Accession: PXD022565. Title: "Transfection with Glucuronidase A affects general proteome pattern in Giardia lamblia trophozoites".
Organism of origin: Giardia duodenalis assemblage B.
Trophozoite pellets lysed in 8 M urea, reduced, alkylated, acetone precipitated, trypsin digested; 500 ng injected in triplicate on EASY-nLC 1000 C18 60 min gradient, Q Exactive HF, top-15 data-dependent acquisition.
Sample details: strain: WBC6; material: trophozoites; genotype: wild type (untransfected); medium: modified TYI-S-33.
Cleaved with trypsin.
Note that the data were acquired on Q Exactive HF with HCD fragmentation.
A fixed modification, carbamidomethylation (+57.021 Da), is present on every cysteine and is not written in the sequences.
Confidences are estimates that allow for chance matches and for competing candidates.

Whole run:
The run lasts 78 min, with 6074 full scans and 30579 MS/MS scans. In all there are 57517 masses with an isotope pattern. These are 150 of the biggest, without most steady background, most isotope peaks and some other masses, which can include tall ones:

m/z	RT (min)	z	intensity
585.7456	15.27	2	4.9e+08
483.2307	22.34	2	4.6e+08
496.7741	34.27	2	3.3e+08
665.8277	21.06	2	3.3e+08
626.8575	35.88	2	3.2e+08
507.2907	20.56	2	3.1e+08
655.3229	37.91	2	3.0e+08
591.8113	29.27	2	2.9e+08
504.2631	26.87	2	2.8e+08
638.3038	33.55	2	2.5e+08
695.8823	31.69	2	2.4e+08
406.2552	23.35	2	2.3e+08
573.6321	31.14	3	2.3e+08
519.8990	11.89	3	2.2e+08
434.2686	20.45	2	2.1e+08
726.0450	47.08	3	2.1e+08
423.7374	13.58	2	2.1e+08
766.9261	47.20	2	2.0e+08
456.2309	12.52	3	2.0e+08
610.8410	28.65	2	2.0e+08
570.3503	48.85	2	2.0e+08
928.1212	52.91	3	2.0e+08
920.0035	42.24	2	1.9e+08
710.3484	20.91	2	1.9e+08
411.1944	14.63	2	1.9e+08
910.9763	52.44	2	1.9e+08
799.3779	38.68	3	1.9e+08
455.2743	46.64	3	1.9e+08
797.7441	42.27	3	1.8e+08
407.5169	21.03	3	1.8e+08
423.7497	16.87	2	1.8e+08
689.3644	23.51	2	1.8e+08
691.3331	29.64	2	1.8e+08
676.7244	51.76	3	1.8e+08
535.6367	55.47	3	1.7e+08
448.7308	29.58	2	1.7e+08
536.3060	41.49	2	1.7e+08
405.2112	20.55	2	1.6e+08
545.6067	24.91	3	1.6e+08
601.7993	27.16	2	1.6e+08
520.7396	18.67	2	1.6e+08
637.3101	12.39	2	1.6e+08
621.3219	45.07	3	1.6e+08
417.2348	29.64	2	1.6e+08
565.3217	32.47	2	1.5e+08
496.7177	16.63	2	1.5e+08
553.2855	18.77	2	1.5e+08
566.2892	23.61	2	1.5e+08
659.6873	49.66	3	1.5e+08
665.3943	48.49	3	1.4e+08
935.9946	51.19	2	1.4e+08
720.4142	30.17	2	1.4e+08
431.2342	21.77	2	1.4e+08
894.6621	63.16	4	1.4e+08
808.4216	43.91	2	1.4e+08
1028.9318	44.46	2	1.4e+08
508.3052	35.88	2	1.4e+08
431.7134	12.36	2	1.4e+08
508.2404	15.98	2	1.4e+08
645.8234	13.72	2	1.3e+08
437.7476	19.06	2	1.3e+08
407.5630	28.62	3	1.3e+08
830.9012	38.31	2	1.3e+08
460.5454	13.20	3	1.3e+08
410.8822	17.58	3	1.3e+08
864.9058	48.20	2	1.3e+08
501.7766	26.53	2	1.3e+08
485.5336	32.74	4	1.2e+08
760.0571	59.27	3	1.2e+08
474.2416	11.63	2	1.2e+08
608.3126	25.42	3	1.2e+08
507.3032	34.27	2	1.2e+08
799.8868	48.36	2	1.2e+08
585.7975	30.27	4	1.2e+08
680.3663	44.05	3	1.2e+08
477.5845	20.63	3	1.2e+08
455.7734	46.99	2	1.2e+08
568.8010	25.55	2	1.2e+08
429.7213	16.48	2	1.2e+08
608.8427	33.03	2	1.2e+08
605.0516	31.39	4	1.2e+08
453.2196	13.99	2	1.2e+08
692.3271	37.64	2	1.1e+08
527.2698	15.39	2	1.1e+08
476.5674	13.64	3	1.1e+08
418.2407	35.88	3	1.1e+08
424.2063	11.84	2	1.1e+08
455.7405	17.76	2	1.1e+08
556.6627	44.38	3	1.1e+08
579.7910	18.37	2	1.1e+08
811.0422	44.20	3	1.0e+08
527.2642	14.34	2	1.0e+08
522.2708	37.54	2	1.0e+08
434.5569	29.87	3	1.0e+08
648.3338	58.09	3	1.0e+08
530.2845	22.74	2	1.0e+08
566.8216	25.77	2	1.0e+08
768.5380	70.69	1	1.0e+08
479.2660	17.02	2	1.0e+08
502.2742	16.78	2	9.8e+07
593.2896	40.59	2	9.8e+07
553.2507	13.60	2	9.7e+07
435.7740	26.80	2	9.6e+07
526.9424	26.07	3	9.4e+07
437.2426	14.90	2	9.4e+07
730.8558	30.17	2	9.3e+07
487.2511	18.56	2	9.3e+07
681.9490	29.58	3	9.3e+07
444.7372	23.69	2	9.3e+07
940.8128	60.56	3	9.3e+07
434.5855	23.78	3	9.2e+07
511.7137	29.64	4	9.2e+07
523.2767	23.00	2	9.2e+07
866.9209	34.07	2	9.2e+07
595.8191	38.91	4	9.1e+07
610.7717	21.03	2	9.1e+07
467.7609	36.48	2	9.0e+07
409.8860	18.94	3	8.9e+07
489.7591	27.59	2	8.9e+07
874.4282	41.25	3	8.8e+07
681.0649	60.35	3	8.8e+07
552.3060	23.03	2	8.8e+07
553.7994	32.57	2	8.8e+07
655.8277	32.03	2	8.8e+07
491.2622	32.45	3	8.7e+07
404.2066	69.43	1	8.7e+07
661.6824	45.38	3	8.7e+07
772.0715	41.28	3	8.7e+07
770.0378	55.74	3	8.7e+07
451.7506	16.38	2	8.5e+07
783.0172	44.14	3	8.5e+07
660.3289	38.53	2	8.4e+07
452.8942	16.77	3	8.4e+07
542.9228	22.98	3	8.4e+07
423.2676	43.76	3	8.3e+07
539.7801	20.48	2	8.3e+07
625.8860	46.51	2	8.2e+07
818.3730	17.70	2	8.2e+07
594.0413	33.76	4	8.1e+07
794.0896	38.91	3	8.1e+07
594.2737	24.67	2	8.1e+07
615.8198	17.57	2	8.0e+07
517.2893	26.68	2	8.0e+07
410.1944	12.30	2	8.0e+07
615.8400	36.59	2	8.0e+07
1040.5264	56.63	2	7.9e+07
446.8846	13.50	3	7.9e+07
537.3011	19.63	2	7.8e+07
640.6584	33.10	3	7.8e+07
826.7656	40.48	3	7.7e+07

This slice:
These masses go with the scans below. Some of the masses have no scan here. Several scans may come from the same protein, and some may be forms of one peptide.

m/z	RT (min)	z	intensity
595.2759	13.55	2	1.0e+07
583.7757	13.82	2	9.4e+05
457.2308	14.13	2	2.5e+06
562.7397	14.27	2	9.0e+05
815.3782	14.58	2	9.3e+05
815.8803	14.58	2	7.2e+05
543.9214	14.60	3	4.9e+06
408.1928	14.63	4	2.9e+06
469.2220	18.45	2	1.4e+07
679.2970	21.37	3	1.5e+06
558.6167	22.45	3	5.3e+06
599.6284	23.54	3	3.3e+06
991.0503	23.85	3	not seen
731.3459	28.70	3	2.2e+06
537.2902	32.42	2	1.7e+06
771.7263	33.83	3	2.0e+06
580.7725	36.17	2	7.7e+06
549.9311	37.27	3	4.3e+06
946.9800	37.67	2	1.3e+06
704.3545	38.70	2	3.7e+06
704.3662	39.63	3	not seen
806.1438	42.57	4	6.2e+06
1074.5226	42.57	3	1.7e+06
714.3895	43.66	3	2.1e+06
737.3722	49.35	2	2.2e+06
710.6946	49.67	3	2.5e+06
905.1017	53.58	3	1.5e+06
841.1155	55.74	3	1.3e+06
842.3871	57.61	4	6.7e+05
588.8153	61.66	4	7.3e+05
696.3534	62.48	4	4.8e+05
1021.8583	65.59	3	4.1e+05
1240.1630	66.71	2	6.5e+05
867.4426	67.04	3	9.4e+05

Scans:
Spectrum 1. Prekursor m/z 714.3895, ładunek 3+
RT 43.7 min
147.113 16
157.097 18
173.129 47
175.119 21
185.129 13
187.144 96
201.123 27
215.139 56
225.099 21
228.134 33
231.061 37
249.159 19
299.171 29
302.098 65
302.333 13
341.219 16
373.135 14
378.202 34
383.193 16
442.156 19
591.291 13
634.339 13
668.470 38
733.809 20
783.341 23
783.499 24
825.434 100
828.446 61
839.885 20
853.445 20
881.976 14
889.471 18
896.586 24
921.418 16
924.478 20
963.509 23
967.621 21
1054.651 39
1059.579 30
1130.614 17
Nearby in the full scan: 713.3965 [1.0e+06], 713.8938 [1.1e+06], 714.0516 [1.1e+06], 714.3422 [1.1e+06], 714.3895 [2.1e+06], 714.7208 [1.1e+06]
Ion assignments:
- 175.119: y1 +R
- 889.471: y8
- 1059.579: y10 +GI
- 1130.614: y11 +A
- 634.339: y12^2 +H
- 825.434: y16^2
- 881.976: y17^2 +L
- 963.509: y18^2 +Y
- 215.139: b2 +TL
- 378.202: b3 +Y
- 187.144: a2
- 383.193: int(PGLD)
- 591.291: int(PGLDHA)
Peptide call: TLYLPGLDHAGIATQSVVER at M+1 0.90

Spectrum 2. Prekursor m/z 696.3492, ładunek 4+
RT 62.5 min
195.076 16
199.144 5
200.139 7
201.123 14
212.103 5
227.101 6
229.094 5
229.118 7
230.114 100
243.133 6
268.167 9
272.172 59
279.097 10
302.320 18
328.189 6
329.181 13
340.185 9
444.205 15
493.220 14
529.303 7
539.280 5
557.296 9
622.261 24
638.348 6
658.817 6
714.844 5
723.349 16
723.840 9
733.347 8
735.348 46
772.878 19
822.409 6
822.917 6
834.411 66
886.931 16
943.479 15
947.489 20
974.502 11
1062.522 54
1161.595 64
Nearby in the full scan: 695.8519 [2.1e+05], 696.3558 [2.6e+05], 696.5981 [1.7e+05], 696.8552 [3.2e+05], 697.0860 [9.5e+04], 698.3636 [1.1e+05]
Ion assignments:
- 658.817: y11^2
- 723.349: y12^2 +E
- 772.878: y13^2 +V
- 822.409: y14^2 +V
- 886.931: y15^2 +E
- 943.479: y16^2 +I
- 279.097: b2 +YD
- 733.347: b6
- 714.844: y12-NH3^2
- 822.917: y14^2+i
Peptide call: YDLLNNYIEVVESMTRPHLMSEK at M+1 0.90
Probably co-isolated: TQVDIVLECTGR, charge 2, m/z 695.85; its peaks: b2 230.114, b3 329.181, b4 444.205, y5 622.261, y7 834.411, y8 947.489, y9 1062.522, y10 1161.595

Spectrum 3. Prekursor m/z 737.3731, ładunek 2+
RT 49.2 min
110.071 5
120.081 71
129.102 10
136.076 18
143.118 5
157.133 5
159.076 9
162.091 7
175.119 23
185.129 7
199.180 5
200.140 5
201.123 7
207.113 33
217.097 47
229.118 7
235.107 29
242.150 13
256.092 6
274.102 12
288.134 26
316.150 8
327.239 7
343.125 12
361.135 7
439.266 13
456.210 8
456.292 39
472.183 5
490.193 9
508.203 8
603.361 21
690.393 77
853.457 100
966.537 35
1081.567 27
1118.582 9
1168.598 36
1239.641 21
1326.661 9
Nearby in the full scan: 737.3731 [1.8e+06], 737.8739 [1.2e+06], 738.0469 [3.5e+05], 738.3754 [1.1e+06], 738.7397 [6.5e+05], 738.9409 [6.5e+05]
Ion assignments:
- 175.119: y1 +R
- 456.292: y4 +PAL
- 603.361: y5 +F
- 690.393: y6 +S
- 853.457: y7 +Y
- 966.537: y8 +L
- 1081.567: y9 +D
- 1168.598: y10 +S
- 1239.641: y11 +A
- 1326.661: y12 +S
- 235.107: b2 +FS
- 508.203: b5 +ASD
- 439.266: y4-NH3
- 217.097: b2-H2O
- 288.134: b3-H2O
- 490.193: b5-H2O
- 207.113: a2
- 157.133: int(AL-CO)
- 159.076: int(SA)
- 185.129: int(AL)
- 201.123: int(DL-CO)
- 229.118: int(DL)
- 256.092: int(ASD-H2O)
- 274.102: int(ASD)
- 316.150: int(SDL)
- 361.135: int(SASD)
- 120.081: Imm-F
- 136.076: Imm-Y
Peptide call: FSASDLYSFPALR 0.99

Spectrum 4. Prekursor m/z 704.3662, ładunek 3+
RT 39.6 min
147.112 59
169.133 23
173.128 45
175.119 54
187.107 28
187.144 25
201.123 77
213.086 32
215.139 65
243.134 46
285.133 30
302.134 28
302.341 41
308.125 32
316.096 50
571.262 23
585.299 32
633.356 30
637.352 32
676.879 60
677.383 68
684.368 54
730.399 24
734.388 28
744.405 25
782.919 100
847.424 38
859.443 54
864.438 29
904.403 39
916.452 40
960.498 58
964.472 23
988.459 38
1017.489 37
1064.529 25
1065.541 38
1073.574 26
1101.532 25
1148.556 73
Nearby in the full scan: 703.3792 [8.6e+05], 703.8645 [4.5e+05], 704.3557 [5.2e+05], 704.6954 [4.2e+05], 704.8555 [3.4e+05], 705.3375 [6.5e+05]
Ion assignments:
- 175.119: y1 +R
- 904.403: y8
- 1017.489: y9 +I
- 285.133: b2 +HF
- 571.262: b5 +ASQ
- 744.405: b15^2
- 684.368: y13-H2O^2
- 916.452: b18-NH3^2
Peptide call: HFASQPGVGLVISGHMMVSR at M+1 0.70

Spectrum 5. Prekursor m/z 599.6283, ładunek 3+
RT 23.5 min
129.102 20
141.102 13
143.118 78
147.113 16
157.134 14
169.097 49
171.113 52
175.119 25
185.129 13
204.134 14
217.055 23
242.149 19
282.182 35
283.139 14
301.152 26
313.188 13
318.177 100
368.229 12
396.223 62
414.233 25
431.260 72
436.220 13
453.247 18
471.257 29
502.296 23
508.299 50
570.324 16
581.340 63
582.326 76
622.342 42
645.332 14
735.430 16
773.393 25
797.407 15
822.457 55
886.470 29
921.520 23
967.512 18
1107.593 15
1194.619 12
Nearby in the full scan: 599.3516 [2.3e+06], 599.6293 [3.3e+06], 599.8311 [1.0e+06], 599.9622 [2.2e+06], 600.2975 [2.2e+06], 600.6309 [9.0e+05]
Ion assignments:
- 175.119: y1 +R
- 508.299: y4 +PHV
- 622.342: y5 +N
- 735.430: y6 +I
- 822.457: y7 +S
- 921.520: y8 +V
- 1107.593: y10 +GE
- 1194.619: y11 +S
- 171.113: b2 +AV
- 242.149: b3 +A
- 143.118: a2
- 414.233: int(VSIN)
Peptide call: AVASNCSGEVSINPHVR 0.99

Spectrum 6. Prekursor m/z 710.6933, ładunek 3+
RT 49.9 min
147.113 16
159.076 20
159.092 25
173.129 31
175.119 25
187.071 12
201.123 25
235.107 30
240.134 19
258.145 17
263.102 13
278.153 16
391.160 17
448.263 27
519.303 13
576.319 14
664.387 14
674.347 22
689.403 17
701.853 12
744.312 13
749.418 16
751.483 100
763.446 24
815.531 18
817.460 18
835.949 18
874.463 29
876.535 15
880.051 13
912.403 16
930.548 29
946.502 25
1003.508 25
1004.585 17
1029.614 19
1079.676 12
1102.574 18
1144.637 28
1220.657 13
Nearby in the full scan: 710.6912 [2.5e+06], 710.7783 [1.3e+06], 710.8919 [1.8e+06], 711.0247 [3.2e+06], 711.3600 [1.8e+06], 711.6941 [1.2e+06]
Ion assignments:
- 147.113: y1 +K
- 749.418: y7
- 1144.637: y11
- 835.949: y15^2
- 187.071: b2 +DA
- 201.123: y4-NH3^2
- 159.076: a2
- 159.092: Imm-W
Peptide call: DASWFLEHPGQLPAYSALK 0.90

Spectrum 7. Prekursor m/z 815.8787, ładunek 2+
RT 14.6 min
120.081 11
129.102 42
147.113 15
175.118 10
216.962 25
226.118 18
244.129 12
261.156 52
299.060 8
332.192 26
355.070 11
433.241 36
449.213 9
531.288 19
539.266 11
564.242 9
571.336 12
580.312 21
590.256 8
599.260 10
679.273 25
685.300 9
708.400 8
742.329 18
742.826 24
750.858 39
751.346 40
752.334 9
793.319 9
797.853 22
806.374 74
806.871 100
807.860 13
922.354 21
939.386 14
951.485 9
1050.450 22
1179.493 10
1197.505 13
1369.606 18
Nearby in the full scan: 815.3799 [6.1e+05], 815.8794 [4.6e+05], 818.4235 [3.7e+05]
Ion assignments:
- 147.113: y1 +K
- 261.156: y2 +N
- 332.192: y3 +A
- 433.241: y4 +T
- 580.312: y5 +F
- 708.400: y6 +K
- 951.485: y8 +NE
- 750.858: y12^2
- 449.213: b3 +EYR
- 564.242: b4 +D
- 679.273: b5 +D
- 793.319: b6 +N
- 922.354: b7 +E
- 1050.450: b8 +K
- 1197.505: b9 +F
- 599.260: b9^2
- 1369.606: b11 +TA
- 685.300: b11^2
- 742.329: b12^2 +N
- 129.102: y1-H2O
- 244.129: y2-NH3
- 1179.493: b9-H2O
- 590.256: b9-H2O^2
- 806.374: precursor-H2O^2
- 806.871: precursor-NH3^2
- 120.081: Imm-F
- 742.826: b12^2+i
Peptide call: EYRDDNEKFTANK at M+1 0.99

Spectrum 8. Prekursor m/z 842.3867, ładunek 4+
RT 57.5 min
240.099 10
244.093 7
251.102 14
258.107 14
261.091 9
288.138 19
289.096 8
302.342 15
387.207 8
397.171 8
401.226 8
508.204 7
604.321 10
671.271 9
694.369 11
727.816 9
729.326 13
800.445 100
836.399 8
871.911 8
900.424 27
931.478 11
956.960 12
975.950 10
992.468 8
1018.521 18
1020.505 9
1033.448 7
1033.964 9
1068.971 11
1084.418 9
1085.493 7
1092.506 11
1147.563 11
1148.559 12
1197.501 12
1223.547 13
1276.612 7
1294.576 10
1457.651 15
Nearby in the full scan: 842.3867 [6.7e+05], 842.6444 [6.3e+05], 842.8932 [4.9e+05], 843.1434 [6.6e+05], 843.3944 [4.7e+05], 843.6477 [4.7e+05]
Ion assignments:
- 401.226: y6^2
- 1092.506: y8 +CM
- 1223.547: y9 +M
- 1294.576: y10 +A
- 1457.651: y11 +Y
- 729.326: y11^2
- 836.399: y13^2 +TI
- 871.911: y14^2 +A
- 900.424: y15^2 +G
- 956.960: y16^2 +L
- 992.468: y17^2 +A
- 261.091: b2 +ME
- 1084.418: b9
- 1197.501: b10 +I
- 727.816: b12^2 +WA
- 508.204: int(EQYS)
Peptide call: MEQYSDKSDIWALGATIYAMCMQRPLCK 0.90

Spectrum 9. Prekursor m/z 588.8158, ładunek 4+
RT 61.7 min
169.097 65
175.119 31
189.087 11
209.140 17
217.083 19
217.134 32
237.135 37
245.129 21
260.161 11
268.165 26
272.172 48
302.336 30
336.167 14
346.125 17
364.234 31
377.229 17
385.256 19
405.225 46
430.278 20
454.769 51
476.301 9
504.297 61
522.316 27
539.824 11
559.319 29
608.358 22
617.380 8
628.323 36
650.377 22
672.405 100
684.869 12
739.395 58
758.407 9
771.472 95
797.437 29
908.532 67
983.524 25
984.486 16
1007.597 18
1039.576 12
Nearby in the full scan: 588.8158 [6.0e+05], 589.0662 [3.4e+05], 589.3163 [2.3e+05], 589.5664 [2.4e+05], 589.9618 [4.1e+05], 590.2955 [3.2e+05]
Ion assignments:
- 175.119: y1 +R
- 272.172: y2 +P
- 385.256: y3 +L
- 522.316: y4 +H
- 650.377: y5 +Q
- 797.437: y6 +F
- 1039.576: y8 +EL
- 628.323: y10^2 +SE
- 684.869: y11^2 +L
- 758.407: y12^2 +F
- 364.234: b3 +LLH
- 608.358: b5 +PF
- 739.395: b6 +M
- 983.524: b8 +PF
- 346.125: int(SEE)
Peptide call: LLHPFMPFLSEELFQHLPR at M+1 0.99

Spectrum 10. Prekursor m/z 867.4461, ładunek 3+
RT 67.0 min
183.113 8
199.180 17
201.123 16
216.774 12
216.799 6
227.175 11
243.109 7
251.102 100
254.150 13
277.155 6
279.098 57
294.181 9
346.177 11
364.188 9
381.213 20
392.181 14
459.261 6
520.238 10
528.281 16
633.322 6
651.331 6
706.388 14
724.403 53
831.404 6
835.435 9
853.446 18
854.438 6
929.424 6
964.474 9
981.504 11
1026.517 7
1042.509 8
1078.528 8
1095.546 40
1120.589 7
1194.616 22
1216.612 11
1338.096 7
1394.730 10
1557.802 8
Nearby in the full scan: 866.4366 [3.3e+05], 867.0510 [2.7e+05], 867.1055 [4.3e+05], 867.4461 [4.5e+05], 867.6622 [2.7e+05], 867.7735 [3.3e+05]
Ion assignments:
- 294.181: y2 +FK
- 381.213: y3 +S
- 528.281: y4 +F
- 724.403: y6 +PV
- 853.446: y7 +E
- 981.504: y8 +Q
- 1095.546: y9 +N
- 1194.616: y10 +V
- 1394.730: y12 +SL
- 1557.802: y13 +Y
- 279.098: b2 +DY
- 392.181: b3 +L
- 929.424: b8
- 1042.509: b9 +L
- 277.155: y2-NH3
- 706.388: y6-H2O
- 835.435: y7-H2O
- 964.474: y8-NH3
- 1078.528: y9-NH3
- 251.102: a2
- 364.188: a3
- 183.113: int(LS-H2O)
- 199.180: int(LL-CO)
- 201.123: int(LS)
- 227.175: int(LL)
- 243.109: int(NQ)
Peptide call: DYLSSSYLLYSLVNQEPVFSFK at M+1 0.90

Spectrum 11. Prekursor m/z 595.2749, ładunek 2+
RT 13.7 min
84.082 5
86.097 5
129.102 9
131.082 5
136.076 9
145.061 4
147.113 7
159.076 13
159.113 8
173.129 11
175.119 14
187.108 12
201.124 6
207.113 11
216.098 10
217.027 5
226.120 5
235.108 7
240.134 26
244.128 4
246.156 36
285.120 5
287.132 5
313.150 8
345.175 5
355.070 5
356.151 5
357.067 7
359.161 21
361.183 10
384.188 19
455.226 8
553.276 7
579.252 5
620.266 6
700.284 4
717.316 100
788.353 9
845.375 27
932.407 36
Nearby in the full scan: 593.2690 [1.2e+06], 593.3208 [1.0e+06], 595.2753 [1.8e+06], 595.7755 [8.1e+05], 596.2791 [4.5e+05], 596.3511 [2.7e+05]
Ion assignments:
- 175.119: y1 +R
- 246.156: y2 +A
- 361.183: y3 +D
- 620.266: y6 +SGD
- 717.316: y7 +P
- 359.161: y7^2
- 788.353: y8 +A
- 845.375: y9 +G
- 932.407: y10 +S
- 159.076: b2 +AS
- 345.175: b4 +VS
- 700.284: y7-NH3
- 240.134: b3-H2O
- 384.188: b5-H2O
- 455.226: b6-H2O
- 131.082: a2
- 145.061: int(SG)
- 159.113: int(SV-CO)
- 187.108: int(SV)
- 216.098: int(SGA)
- 226.120: int(GAP)
- 244.128: int(VSG)
- 313.150: int(SGAP)
Peptide call: ASVSGAPSGDDAR 0.99

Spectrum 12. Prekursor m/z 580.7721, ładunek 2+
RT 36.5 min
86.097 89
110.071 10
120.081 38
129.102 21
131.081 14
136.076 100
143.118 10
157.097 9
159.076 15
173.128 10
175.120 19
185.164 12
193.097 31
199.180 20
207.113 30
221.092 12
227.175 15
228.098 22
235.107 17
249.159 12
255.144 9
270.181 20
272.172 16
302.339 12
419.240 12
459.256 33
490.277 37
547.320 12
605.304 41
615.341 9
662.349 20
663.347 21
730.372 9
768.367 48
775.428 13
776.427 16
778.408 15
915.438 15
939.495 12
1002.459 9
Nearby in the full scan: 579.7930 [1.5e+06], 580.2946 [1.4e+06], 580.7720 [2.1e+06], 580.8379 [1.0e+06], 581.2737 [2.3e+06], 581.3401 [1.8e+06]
Ion assignments:
- 175.120: y1 +R
- 272.172: y2 +P
- 419.240: y3 +F
- 490.277: y4 +A
- 605.304: y5 +D
- 768.367: y6 +Y
- 915.438: y7 +F
- 1002.459: y8 +S
- 159.076: b2 +AS
- 255.144: y2-NH3
- 228.098: b3-H2O
- 131.081: a2
- 207.113: int(SF-CO)
- 235.107: int(SF)
- 120.081: Imm-F
- 136.076: Imm-Y
Peptide call: ASSFYDAFPR 0.99

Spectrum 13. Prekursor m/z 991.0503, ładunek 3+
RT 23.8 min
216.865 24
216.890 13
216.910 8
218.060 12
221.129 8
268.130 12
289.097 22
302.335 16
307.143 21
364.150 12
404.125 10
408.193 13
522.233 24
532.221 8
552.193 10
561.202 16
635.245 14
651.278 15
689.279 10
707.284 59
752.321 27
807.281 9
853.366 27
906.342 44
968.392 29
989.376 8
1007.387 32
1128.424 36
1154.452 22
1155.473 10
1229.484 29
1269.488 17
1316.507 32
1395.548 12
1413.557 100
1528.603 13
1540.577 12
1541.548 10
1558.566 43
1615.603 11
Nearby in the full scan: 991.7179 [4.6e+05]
Ion assignments:
- 307.143: y2 +CK
- 408.193: y3 +T
- 522.233: y4 +N
- 651.278: y5 +E
- 752.321: y6 +T
- 853.366: y7 +T
- 968.392: y8 +D
- 1128.424: y9 +C
- 1229.484: y10 +T
- 1316.507: y11 +S
- 1413.557: y12 +P
- 707.284: y12^2
- 1528.603: y13 +D
- 1615.603: y14 +S
- 218.060: b2 +CG
- 289.097: b3 +A
- 404.125: b4 +D
- 532.221: b5 +K
- 807.281: b7 +DC
- 906.342: b8 +V
- 1007.387: b9 +T
- 1154.452: b10 +F
- 1269.488: b11 +D
- 635.245: b11^2
- 1558.566: b14 +SSD
- 1395.548: y12-H2O
- 989.376: b9-H2O
- 1540.577: b14-H2O
- 1541.548: b14-NH3
- 364.150: int(TFD)
Peptide call: CGADKDCVTFDSSDPSTCDTTENTCK 0.99

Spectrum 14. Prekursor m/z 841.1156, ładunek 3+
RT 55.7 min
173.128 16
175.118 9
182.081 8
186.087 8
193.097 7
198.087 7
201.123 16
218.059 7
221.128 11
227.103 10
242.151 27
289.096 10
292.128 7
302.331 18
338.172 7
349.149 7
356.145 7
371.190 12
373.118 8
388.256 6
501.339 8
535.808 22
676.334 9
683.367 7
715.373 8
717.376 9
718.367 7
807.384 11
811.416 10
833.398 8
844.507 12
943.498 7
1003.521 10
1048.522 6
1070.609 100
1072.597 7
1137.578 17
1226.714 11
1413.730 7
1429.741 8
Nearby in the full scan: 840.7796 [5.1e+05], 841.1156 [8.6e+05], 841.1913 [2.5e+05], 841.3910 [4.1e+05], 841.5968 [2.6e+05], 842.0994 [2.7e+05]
Ion assignments:
- 388.256: y3 +QLK
- 501.339: y4 +L
- 844.507: y7 +ETL
- 1070.609: y9 +PE
- 535.808: y9^2
- 1226.714: y11 +GV
- 242.151: b2 +IQ
- 371.190: b3 +E
- 718.367: b6 +YLA
- 833.398: b7 +D
- 1003.521: b9 +LG
- 186.087: int(QG)
- 227.103: int(PE)
- 292.128: int(YQ)
- 349.149: int(GYQ)
- 356.145: int(PEE)
Peptide call: IQEYLADLGYQGVPEETLLQLK at M+1 0.90

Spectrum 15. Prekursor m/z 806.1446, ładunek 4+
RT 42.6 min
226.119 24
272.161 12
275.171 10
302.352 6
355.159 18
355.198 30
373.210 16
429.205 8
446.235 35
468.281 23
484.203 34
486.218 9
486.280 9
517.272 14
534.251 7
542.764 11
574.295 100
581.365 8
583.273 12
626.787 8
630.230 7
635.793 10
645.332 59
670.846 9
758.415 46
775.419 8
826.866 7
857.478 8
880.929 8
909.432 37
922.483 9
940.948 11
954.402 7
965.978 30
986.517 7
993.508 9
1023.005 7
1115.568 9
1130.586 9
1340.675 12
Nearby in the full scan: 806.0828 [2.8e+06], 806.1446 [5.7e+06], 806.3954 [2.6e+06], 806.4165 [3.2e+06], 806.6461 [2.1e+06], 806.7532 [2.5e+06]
Ion assignments:
- 446.235: y4
- 517.272: y5 +A
- 574.295: y6 +G
- 645.332: y7 +A
- 758.415: y8 +I
- 857.478: y9 +V
- 986.517: y10 +E
- 1115.568: y11 +E
- 1340.675: y13 +PQ
- 670.846: y13^2
- 429.205: b7^2
- 486.218: b8^2 +N
- 542.764: b9^2 +L
- 635.793: b11^2 +AD
- 940.948: b17^2
- 630.230: b5-NH3
- 954.402: b8-NH3
- 534.251: b9-NH3^2
- 626.787: b11-H2O^2
- 826.866: b15-H2O^2
- 226.119: int(PQ)
- 355.159: int(PQE)
- 484.203: int(PQEE)
- 583.273: int(PQEEV)
Peptide call: QHHDEPLNLADVEGDPLPQEEVIAGAPSSR at M+1 0.90

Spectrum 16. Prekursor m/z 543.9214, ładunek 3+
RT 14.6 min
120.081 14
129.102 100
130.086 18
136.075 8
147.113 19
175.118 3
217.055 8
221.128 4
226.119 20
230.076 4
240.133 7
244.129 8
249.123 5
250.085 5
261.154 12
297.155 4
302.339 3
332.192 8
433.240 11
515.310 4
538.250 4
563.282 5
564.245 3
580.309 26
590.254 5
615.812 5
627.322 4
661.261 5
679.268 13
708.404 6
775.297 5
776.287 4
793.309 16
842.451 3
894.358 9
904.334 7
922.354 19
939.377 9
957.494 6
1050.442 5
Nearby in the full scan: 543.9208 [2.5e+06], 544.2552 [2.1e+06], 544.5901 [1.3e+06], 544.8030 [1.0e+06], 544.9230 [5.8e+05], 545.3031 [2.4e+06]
Ion assignments:
- 147.113: y1 +K
- 261.154: y2 +N
- 332.192: y3 +A
- 433.240: y4 +T
- 580.309: y5 +F
- 708.404: y6 +K
- 564.245: b4
- 679.268: b5 +D
- 793.309: b6 +N
- 922.354: b7 +E
- 1050.442: b8 +K
- 129.102: y1-H2O
- 130.086: y1-NH3
- 244.129: y2-NH3
- 563.282: y5-NH3
- 661.261: b5-H2O
- 775.297: b6-H2O
- 776.287: b6-NH3
- 590.254: b9-H2O^2
- 894.358: a7
- 538.250: precursor-NH3^3
- 221.128: int(FT-CO)
- 230.076: int(DN)
- 249.123: int(FT)
- 120.081: Imm-F
- 136.075: Imm-Y
Peptide call: EYRDDNEKFTANK 0.99

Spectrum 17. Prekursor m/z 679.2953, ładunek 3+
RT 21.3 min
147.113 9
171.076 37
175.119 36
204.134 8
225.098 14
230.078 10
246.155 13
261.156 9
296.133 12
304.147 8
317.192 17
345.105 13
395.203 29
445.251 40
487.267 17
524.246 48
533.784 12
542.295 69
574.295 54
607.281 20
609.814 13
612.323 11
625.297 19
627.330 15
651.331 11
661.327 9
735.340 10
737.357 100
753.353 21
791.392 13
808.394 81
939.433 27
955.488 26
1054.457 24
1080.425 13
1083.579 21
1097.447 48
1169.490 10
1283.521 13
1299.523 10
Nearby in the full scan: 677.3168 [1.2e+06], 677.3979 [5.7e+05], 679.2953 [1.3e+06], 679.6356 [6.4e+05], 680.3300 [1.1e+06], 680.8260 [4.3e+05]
Ion assignments:
- 175.119: y1 +R
- 246.155: y2 +A
- 317.192: y3 +A
- 445.251: y4 +Q
- 574.295: y5 +E
- 737.357: y6 +Y
- 808.394: y7 +A
- 939.433: y8 +M
- 1054.457: y9 +D
- 1169.490: y10 +D
- 1283.521: y11 +N
- 225.098: b2 +HS
- 296.133: b3 +A
- 395.203: b4 +V
- 524.246: b5 +E
- 625.297: b6 +T
- 753.353: b7 +Q
- 1097.447: b10 +NDD
- 1299.523: b12 +MA
- 607.281: b6-H2O
- 304.147: b6-H2O^2
- 735.340: b7-H2O
- 1080.425: b10-NH3
- 230.078: int(ND)
- 345.105: int(NDD)
Peptide call: HSAVETQNDDMAYEQAAR 0.99

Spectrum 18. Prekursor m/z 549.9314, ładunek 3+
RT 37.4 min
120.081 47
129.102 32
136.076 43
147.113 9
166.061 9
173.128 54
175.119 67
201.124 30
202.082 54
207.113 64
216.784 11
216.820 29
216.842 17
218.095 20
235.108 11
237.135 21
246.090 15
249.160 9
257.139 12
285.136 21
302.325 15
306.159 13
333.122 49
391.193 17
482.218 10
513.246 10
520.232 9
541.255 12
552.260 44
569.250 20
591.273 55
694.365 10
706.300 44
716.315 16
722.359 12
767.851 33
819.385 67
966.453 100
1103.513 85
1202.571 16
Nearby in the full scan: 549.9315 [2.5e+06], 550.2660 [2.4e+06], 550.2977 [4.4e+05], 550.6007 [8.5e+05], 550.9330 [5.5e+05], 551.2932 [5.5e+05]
Ion assignments:
- 175.119: y1 +R
- 391.193: y3 +TD
- 520.232: y4 +E
- 591.273: y5 +A
- 706.300: y6 +D
- 819.385: y7 +I
- 966.453: y8 +F
- 1103.513: y9 +H
- 552.260: y9^2
- 1202.571: y10 +V
- 767.851: y13^2 +SNM
- 201.124: b2 +IS
- 173.128: a2
- 202.082: int(SN)
- 218.095: int(NM-CO)
- 237.135: int(VH)
- 246.090: int(NM)
- 257.139: int(HF-CO)
- 285.136: int(HF)
- 333.122: int(SNM)
- 482.218: int(NMVH)
- 513.246: int(HFID)
- 120.081: Imm-F
Peptide call: ISNMVHFIDAETDR 0.99

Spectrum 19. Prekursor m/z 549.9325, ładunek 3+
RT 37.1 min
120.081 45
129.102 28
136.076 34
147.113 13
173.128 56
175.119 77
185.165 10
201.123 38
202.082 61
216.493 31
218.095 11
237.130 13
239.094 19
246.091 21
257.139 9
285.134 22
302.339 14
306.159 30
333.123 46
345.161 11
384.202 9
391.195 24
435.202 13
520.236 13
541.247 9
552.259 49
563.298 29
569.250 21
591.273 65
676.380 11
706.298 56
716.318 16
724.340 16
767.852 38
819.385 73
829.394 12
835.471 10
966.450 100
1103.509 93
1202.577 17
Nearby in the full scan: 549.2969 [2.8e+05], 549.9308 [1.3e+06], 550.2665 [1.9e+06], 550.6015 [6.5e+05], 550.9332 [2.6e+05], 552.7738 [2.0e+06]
Same precursor as scan 18 and at about the same time. Recurring here: scan 18's y5, y6, y7, y8, y9, y9^2, y10 and y13^2.
Ion assignments:
- 175.119: y1 +R
- 391.195: y3 +TD
- 520.236: y4 +E
- 591.273: y5 +A
- 706.298: y6 +D
- 819.385: y7 +I
- 966.450: y8 +F
- 1103.509: y9 +H
- 552.259: y9^2
- 1202.577: y10 +V
- 724.340: y12^2 +NM
- 767.852: y13^2 +S
- 201.123: b2 +IS
- 829.394: b7
- 173.128: a2
- 202.082: int(SN)
- 218.095: int(NM-CO)
- 246.091: int(NM)
- 257.139: int(HF-CO)
- 285.134: int(HF)
- 333.123: int(SNM)
- 345.161: int(NMV)
- 384.202: int(VHF)
- 120.081: Imm-F
Peptide call: ISNMVHFIDAETDR 0.99

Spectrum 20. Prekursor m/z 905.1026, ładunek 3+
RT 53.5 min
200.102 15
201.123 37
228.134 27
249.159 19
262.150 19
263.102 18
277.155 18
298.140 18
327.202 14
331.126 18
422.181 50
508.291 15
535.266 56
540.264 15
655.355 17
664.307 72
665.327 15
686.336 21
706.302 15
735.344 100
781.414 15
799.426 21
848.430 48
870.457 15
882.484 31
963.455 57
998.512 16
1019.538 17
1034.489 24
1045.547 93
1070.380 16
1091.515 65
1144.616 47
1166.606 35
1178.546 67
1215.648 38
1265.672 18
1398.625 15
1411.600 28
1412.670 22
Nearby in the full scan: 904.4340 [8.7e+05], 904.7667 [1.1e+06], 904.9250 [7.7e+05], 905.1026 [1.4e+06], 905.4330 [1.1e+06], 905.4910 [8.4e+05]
Ion assignments:
- 262.150: y2 +SR
- 422.181: y3 +C
- 535.266: y4 +I
- 664.307: y5 +E
- 735.344: y6 +A
- 848.430: y7 +L
- 963.455: y8 +D
- 1034.489: y9 +A
- 1091.515: y10 +G
- 1178.546: y11 +S
- 1398.625: y13 +GY
- 686.336: b6
- 799.426: b7 +I
- 870.457: b8 +A
- 998.512: b9 +Q
- 298.140: b3-H2O
- 540.264: b5-H2O
- 781.414: b7-H2O
- 201.123: a2
- 200.102: int(AQ)
- 228.134: int(QV)
- 331.126: int(SGAD)
Peptide call: EVSLEQIAQVTDGYSGADLAEICSR at M+2 0.99

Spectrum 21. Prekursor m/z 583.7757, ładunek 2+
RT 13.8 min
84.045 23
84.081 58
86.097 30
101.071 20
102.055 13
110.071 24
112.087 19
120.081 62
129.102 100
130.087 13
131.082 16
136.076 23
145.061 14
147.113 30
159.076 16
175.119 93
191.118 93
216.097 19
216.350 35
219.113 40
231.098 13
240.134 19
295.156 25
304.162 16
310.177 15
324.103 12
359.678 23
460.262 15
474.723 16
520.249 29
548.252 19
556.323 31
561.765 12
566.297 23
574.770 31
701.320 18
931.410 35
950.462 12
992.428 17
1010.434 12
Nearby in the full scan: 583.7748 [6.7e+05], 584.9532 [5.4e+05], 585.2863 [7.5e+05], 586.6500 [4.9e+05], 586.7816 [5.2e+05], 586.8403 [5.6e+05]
Ion assignments:
- 175.119: y1 +R
- 304.162: y2 +E
- 460.262: y3 +R
- 295.156: y4^2 +E
- 359.678: y5^2 +E
- 474.723: y7^2 +TE
- 548.252: y8^2 +F
- 219.113: b2 +AF
- 992.428: b8
- 701.320: y5-NH3
- 931.410: y7-NH3
- 191.118: a2
- 574.770: precursor-H2O^2
- 231.098: int(TE)
- 84.045: Imm-E-H2O
- 102.055: Imm-E
- 112.087: Imm-R-NH3
- 120.081: Imm-F
Peptide call: AFTEEERER 0.99

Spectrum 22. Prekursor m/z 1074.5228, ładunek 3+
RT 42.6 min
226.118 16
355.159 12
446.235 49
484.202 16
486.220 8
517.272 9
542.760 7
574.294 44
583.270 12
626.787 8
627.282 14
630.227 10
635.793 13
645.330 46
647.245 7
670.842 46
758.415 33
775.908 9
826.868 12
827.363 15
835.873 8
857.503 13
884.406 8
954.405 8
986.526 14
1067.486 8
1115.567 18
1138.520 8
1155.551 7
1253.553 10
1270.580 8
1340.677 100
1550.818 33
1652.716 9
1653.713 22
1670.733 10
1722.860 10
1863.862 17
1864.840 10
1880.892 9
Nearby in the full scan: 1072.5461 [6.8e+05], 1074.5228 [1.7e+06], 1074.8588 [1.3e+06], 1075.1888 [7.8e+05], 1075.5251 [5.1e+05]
Ion assignments:
- 446.235: y4
- 517.272: y5 +A
- 574.294: y6 +G
- 645.330: y7 +A
- 758.415: y8 +I
- 986.526: y10 +EV
- 1115.567: y11 +E
- 1340.677: y13 +PQ
- 670.842: y13^2
- 1550.818: y15 +PL
- 775.908: y15^2
- 1722.860: y17 +GD
- 647.245: b5
- 486.220: b8^2 +PLN
- 542.760: b9^2 +L
- 1155.551: b10 +A
- 1270.580: b11 +D
- 635.793: b11^2
- 1670.733: b15
- 835.873: b15^2
- 884.406: b16^2 +P
- 630.227: b5-NH3
- 954.405: b8-NH3
- 1067.486: b9-NH3
- 1138.520: b10-NH3
- 1253.553: b11-NH3
- 626.787: b11-H2O^2
- 627.282: b11-NH3^2
- 1652.716: b15-H2O
- 1653.713: b15-NH3
- 826.868: b15-H2O^2
- 827.363: b15-NH3^2
- 1863.862: b17-NH3
- 226.118: int(PQ)
- 355.159: int(PQE)
- 484.202: int(PQEE)
- 583.270: int(PQEEV)
Peptide call: QHHDEPLNLADVEGDPLPQEEVIAGAPSSR at M+1 0.99

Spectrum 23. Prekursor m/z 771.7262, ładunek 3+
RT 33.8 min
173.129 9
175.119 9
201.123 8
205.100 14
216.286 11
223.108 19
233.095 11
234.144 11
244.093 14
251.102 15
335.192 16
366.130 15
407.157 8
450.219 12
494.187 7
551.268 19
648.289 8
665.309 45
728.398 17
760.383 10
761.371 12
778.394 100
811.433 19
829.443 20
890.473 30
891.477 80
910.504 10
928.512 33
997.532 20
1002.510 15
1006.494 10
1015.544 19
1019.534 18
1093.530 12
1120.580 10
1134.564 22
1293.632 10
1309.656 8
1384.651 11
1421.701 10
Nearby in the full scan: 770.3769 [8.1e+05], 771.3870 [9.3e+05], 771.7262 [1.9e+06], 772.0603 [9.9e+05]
Ion assignments:
- 234.144: y2 +SK
- 335.192: y3 +T
- 450.219: y4 +D
- 551.268: y5 +T
- 665.309: y6 +N
- 778.394: y7 +L
- 891.477: y8 +I
- 1019.534: y9 +Q
- 1134.564: y10 +D
- 1384.651: y12 +SY
- 728.398: b7
- 829.443: b8 +T
- 928.512: b9 +V
- 1015.544: b10 +S
- 1293.632: b12 +YD
- 1421.701: b13 +Q
- 648.289: y6-NH3
- 760.383: y7-H2O
- 761.371: y7-NH3
- 1002.510: y9-NH3
- 811.433: b8-H2O
- 910.504: b9-H2O
- 997.532: b10-H2O
- 173.129: int(TV-CO)
- 201.123: int(TV)
- 223.108: int(SY-CO)
- 244.093: int(DQ)
- 251.102: int(SY)
- 366.130: int(SYD)
- 407.157: int(YDQ)
- 494.187: int(SYDQ)
Peptide call: KVAEQTATVSYDQILNTDTSK at M+1 0.99

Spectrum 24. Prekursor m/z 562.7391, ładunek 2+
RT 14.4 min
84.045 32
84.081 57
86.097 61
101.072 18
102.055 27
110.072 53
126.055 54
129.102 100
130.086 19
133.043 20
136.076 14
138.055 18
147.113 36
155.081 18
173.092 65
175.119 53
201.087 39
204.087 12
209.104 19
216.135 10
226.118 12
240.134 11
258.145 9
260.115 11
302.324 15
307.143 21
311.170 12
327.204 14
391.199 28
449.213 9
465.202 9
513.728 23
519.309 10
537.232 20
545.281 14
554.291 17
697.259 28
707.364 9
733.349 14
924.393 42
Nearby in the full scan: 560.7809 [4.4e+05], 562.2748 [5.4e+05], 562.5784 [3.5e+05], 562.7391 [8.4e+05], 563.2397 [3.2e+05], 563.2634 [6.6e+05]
Ion assignments:
- 147.113: y1 +K
- 307.143: y2 +C
- 537.232: y4 +TE
- 697.259: y5 +C
- 924.393: y8 +GGL
- 201.087: b2 +AE
- 129.102: y1-H2O
- 130.086: y1-NH3
- 173.092: a2
- 84.045: Imm-E-H2O
- 84.081: Imm-K-NH3
- 86.097: Imm-L/I
- 102.055: Imm-E
- 133.043: Imm-C(cam)
Peptide call: AEGGLCTECK 0.99

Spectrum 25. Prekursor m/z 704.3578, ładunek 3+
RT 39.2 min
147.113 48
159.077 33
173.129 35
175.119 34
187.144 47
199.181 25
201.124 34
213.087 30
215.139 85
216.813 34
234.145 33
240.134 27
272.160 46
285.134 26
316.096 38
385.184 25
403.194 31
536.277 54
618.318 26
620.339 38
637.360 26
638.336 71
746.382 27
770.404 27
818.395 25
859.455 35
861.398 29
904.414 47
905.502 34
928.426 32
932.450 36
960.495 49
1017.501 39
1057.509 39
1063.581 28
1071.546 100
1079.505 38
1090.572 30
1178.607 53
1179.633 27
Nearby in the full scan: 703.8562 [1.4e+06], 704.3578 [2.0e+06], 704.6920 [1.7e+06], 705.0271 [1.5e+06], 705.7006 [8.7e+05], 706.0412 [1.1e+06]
Ion assignments:
- 175.119: y1 +R
- 904.414: y8
- 1017.501: y9 +I
- 770.404: y15^2
- 285.134: b2 +HF
- 638.336: b13-H2O^2
Peptide call: HFASQPGVGLVISGHMMVSR at M+1 0.50 or HFASQ(deam)PGVGLVISGHMMVSR 0.20

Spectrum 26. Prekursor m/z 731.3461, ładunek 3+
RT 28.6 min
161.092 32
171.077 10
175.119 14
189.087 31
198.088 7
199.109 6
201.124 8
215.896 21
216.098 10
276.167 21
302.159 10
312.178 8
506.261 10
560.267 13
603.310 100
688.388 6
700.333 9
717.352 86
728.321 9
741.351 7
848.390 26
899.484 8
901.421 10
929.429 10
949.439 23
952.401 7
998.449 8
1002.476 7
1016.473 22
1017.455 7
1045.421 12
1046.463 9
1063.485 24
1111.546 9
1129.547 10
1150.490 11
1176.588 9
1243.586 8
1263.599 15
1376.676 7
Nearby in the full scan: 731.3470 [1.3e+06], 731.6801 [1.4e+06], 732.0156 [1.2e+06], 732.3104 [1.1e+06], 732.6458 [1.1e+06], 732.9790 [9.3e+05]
Ion assignments:
- 175.119: y1 +R
- 276.167: y2 +T
- 506.261: y4 +TE
- 603.310: y5 +P
- 302.159: y5^2
- 717.352: y6 +N
- 848.390: y7 +M
- 949.439: y8 +T
- 1063.485: y9 +N
- 1263.599: y11 +SI
- 1376.676: y12 +L
- 1002.476: y18^2
- 189.087: b2 +TS
- 929.429: b9
- 1016.473: b10 +S
- 1129.547: b11 +I
- 1243.586: b12 +N
- 700.333: y6-NH3
- 1046.463: y9-NH3
- 171.077: b2-H2O
- 998.449: b10-H2O
- 1111.546: b11-H2O
- 161.092: a2
- 198.088: int(NT-H2O)
- 199.109: int(PT)
- 201.124: int(LS)
- 216.098: int(NT)
Peptide call: TSSNSTTHLSINTMNPTETR 0.99

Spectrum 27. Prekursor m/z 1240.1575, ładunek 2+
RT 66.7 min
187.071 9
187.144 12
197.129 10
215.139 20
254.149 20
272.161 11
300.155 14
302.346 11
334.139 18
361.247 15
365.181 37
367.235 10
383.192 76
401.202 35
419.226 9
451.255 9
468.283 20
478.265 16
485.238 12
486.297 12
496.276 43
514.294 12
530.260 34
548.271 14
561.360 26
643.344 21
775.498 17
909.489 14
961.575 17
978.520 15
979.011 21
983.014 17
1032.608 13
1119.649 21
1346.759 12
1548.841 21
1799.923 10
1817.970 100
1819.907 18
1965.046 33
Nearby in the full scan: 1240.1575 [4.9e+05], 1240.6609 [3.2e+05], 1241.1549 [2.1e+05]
Ion assignments:
- 361.247: y3 +LTK
- 561.360: y5 +SI
- 775.498: y7 +TI
- 961.575: y8 +W
- 1032.608: y9 +A
- 1119.649: y10 +S
- 1346.759: y12 +NL
- 1548.841: y14 +SD
- 1817.970: y17 +PTA
- 909.489: y17^2
- 1965.046: y18 +F
- 983.014: y18^2
- 187.071: b2 +EG
- 300.155: b3 +I
- 401.202: b4 +T
- 514.294: b5 +I
- 1799.923: y17-H2O
- 383.192: b4-H2O
- 496.276: b5-H2O
- 643.344: b6-H2O
- 272.161: a3
- 486.297: a5
- 187.144: int(IT-CO)
- 197.129: int(IT-H2O)
- 215.139: int(IT)
Peptide call: EGITIFPTASDNLSAWTISILTK at M+1 0.99

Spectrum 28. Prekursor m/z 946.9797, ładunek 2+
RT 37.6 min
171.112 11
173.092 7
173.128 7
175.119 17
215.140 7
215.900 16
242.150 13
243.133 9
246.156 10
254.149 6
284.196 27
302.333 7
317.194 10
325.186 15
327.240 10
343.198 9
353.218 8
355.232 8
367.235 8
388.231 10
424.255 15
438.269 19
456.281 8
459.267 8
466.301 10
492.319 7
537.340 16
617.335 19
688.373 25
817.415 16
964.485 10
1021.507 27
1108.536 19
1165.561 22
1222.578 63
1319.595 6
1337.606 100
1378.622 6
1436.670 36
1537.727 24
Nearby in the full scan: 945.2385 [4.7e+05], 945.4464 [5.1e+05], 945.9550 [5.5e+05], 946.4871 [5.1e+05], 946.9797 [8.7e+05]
Ion assignments:
- 175.119: y1 +R
- 246.156: y2 +A
- 317.194: y3 +A
- 388.231: y4 +A
- 459.267: y5 +A
- 617.335: y7 +GT
- 688.373: y8 +A
- 817.415: y9 +E
- 964.485: y10 +F
- 1021.507: y11 +G
- 1108.536: y12 +S
- 1165.561: y13 +G
- 1222.578: y14 +G
- 1337.606: y15 +D
- 1436.670: y16 +V
- 1537.727: y17 +T
- 171.112: b2 +LG
- 284.196: b3 +L
- 355.232: b4 +A
- 456.281: b5 +T
- 1319.595: y15-H2O
- 438.269: b5-H2O
- 537.340: b6-H2O
- 327.240: a4
- 173.092: int(AT)
- 242.150: int(GLA)
- 343.198: int(GLAT)
Peptide call: LGLATVDGGSGFEAGTAAAAR at M+1 0.99

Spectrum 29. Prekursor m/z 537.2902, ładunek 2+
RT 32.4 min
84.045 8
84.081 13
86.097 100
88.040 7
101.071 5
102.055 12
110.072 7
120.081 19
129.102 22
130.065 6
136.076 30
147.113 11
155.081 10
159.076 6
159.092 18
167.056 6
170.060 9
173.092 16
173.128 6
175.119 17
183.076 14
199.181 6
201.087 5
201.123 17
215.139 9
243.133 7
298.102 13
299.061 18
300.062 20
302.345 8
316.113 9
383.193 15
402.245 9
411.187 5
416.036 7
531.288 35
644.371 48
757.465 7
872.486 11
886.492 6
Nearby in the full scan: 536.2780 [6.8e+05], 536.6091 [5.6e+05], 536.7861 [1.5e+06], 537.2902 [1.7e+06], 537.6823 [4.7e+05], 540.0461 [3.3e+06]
Ion assignments:
- 175.119: y1 +R
- 402.245: y3 +NL
- 531.288: y4 +E
- 644.371: y5 +I
- 872.486: y7 +DI
- 201.087: b2 +EA
- 316.113: b3 +D
- 183.076: b2-H2O
- 298.102: b3-H2O
- 411.187: b4-H2O
- 102.055: a1
- 173.092: a2
- 215.139: int(IE-CO)
- 243.133: int(IE)
- 84.045: Imm-E-H2O
- 86.097: Imm-L/I
- 88.040: Imm-D
Peptide call: EADIIENLR at M+1 0.99

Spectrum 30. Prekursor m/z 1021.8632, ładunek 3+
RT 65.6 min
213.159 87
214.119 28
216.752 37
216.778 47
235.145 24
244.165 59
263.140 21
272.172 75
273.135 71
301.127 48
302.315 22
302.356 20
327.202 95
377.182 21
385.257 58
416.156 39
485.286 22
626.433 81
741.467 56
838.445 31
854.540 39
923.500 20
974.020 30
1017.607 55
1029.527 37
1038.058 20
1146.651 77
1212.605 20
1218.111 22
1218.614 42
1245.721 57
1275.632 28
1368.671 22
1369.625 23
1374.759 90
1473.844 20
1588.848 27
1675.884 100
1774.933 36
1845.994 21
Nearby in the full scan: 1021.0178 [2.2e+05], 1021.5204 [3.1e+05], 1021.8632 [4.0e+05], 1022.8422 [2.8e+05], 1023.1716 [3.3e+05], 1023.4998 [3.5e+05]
Ion assignments:
- 272.172: y2 +PR
- 385.257: y3 +L
- 626.433: y5 +LK
- 741.467: y6 +D
- 854.540: y7 +I
- 1017.607: y8 +Y
- 1146.651: y9 +E
- 1245.721: y10 +V
- 1374.759: y11 +E
- 1473.844: y12 +V
- 1588.848: y13 +D
- 1675.884: y14 +S
- 838.445: y14^2
- 1774.933: y15 +V
- 1845.994: y16 +A
- 923.500: y16^2
- 974.020: y17^2 +T
- 1038.058: y18^2 +Q
- 1218.111: y21^2 +CSL
- 1275.632: y22^2 +D
- 1368.671: y23^2 +W
- 213.159: b2 +LV
- 327.202: b3 +N
- 1029.527: y18-NH3^2
- 214.119: int(VN)
- 273.135: int(NW-CO)
- 301.127: int(NW)
- 416.156: int(NWD)
- 1218.614: y21^2+i
Peptide call: LVNWDCSLQTAVSDVEVEYIDLKLPR at M+1 0.90

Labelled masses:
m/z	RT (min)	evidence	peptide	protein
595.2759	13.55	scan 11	ASVSGAPSGDDAR	-
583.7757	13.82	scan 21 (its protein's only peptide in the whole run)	AFTEEERER	t-SNARE coiled-coil homology domain-containing protein (A0A132NUA8) (rests on one peptide)
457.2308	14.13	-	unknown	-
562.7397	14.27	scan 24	AEGGLCTECK	-
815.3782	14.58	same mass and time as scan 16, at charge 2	EYRDDNEKFTANK	-
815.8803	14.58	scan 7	EYRDDNEKFTANK at M+1	-
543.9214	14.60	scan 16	EYRDDNEKFTANK	-
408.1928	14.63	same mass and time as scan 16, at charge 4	EYRDDNEKFTANK	-
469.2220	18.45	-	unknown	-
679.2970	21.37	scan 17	HSAVETQNDDMAYEQAAR	-
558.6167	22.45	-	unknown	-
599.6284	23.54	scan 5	AVASNCSGEVSINPHVR	-
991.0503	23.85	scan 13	CGADKDCVTFDSSDPSTCDTTENTCK	-
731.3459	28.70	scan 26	TSSNSTTHLSINTMNPTETR	-
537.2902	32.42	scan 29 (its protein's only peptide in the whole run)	EADIIENLR at M+1	t-SNARE coiled-coil homology domain-containing protein (A0A132NUA8) (rests on one peptide)
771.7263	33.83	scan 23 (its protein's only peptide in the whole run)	KVAEQTATVSYDQILNTDTSK at M+1	ATP synthase subunit E family protein (A0A132NV77) (rests on one peptide)
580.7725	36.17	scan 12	ASSFYDAFPR	-
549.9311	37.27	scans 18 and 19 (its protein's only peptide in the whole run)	ISNMVHFIDAETDR	ATP synthase subunit E family protein (A0A132NV77) (rests on one peptide)
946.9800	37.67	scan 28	LGLATVDGGSGFEAGTAAAAR at M+1	-
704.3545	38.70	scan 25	HFASQPGVGLVISGHMMVSR at M+1 (uncertain)	-
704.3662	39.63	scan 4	HFASQPGVGLVISGHMMVSR at M+1 (uncertain)	-
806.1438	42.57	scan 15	QHHDEPLNLADVEGDPLPQEEVIAGAPSSR at M+1	-
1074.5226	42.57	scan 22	QHHDEPLNLADVEGDPLPQEEVIAGAPSSR at M+1	-
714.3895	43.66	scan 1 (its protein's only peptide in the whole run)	TLYLPGLDHAGIATQSVVER at M+1	valine--tRNA ligase (A0A132P0D0) (rests on one peptide)
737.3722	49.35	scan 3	FSASDLYSFPALR	Kinase/ NEK / Serine/threonine protein kinase (A0A132NTF3)
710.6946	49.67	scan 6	DASWFLEHPGQLPAYSALK	-
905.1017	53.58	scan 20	EVSLEQIAQVTDGYSGADLAEICSR at M+2	-
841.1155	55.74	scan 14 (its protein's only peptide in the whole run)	IQEYLADLGYQGVPEETLLQLK at M+1	Uncharacterized protein (A0A132NT76) (rests on one peptide)
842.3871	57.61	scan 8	MEQYSDKSDIWALGATIYAMCMQRPLCK	Kinase/ NEK / Serine/threonine protein kinase (A0A132NTF3)
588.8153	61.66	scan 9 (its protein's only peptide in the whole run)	LLHPFMPFLSEELFQHLPR at M+1	valine--tRNA ligase (A0A132P0D0) (rests on one peptide)
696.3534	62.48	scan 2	YDLLNNYIEVVESMTRPHLMSEK at M+1	-
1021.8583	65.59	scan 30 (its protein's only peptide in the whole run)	LVNWDCSLQTAVSDVEVEYIDLKLPR at M+1	valine--tRNA ligase (A0A132P0D0) (rests on one peptide)
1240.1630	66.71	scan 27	EGITIFPTASDNLSAWTISILTK at M+1	-
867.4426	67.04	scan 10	DYLSSSYLLYSLVNQEPVFSFK at M+1	-

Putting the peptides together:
- Scans 1, 9 and 30: 3 peptides of valine--tRNA ligase (QR46_0305, A0A132P0D0). These scans cover residues 136-155, 235-260 and 974-992 of its 1218 residues.
- Scans 3 and 8: 2 peptides of Kinase/ NEK / Serine/threonine protein kinase (QR46_3058, A0A132NTF3). These scans cover residues 199-226 and 270-282 of its 297 residues.
- Scans 18, 19 and 23: 2 peptides of ATP synthase subunit E family protein (QR46_2033, A0A132NV77). These scans cover residues 31-44 and 51-71 of its 233 residues.
- Scans 21 and 29: 2 peptides of t-SNARE coiled-coil homology domain-containing protein (QR46_2359, A0A132NUA8). These scans cover residues 51-59 and 152-160 of its 303 residues.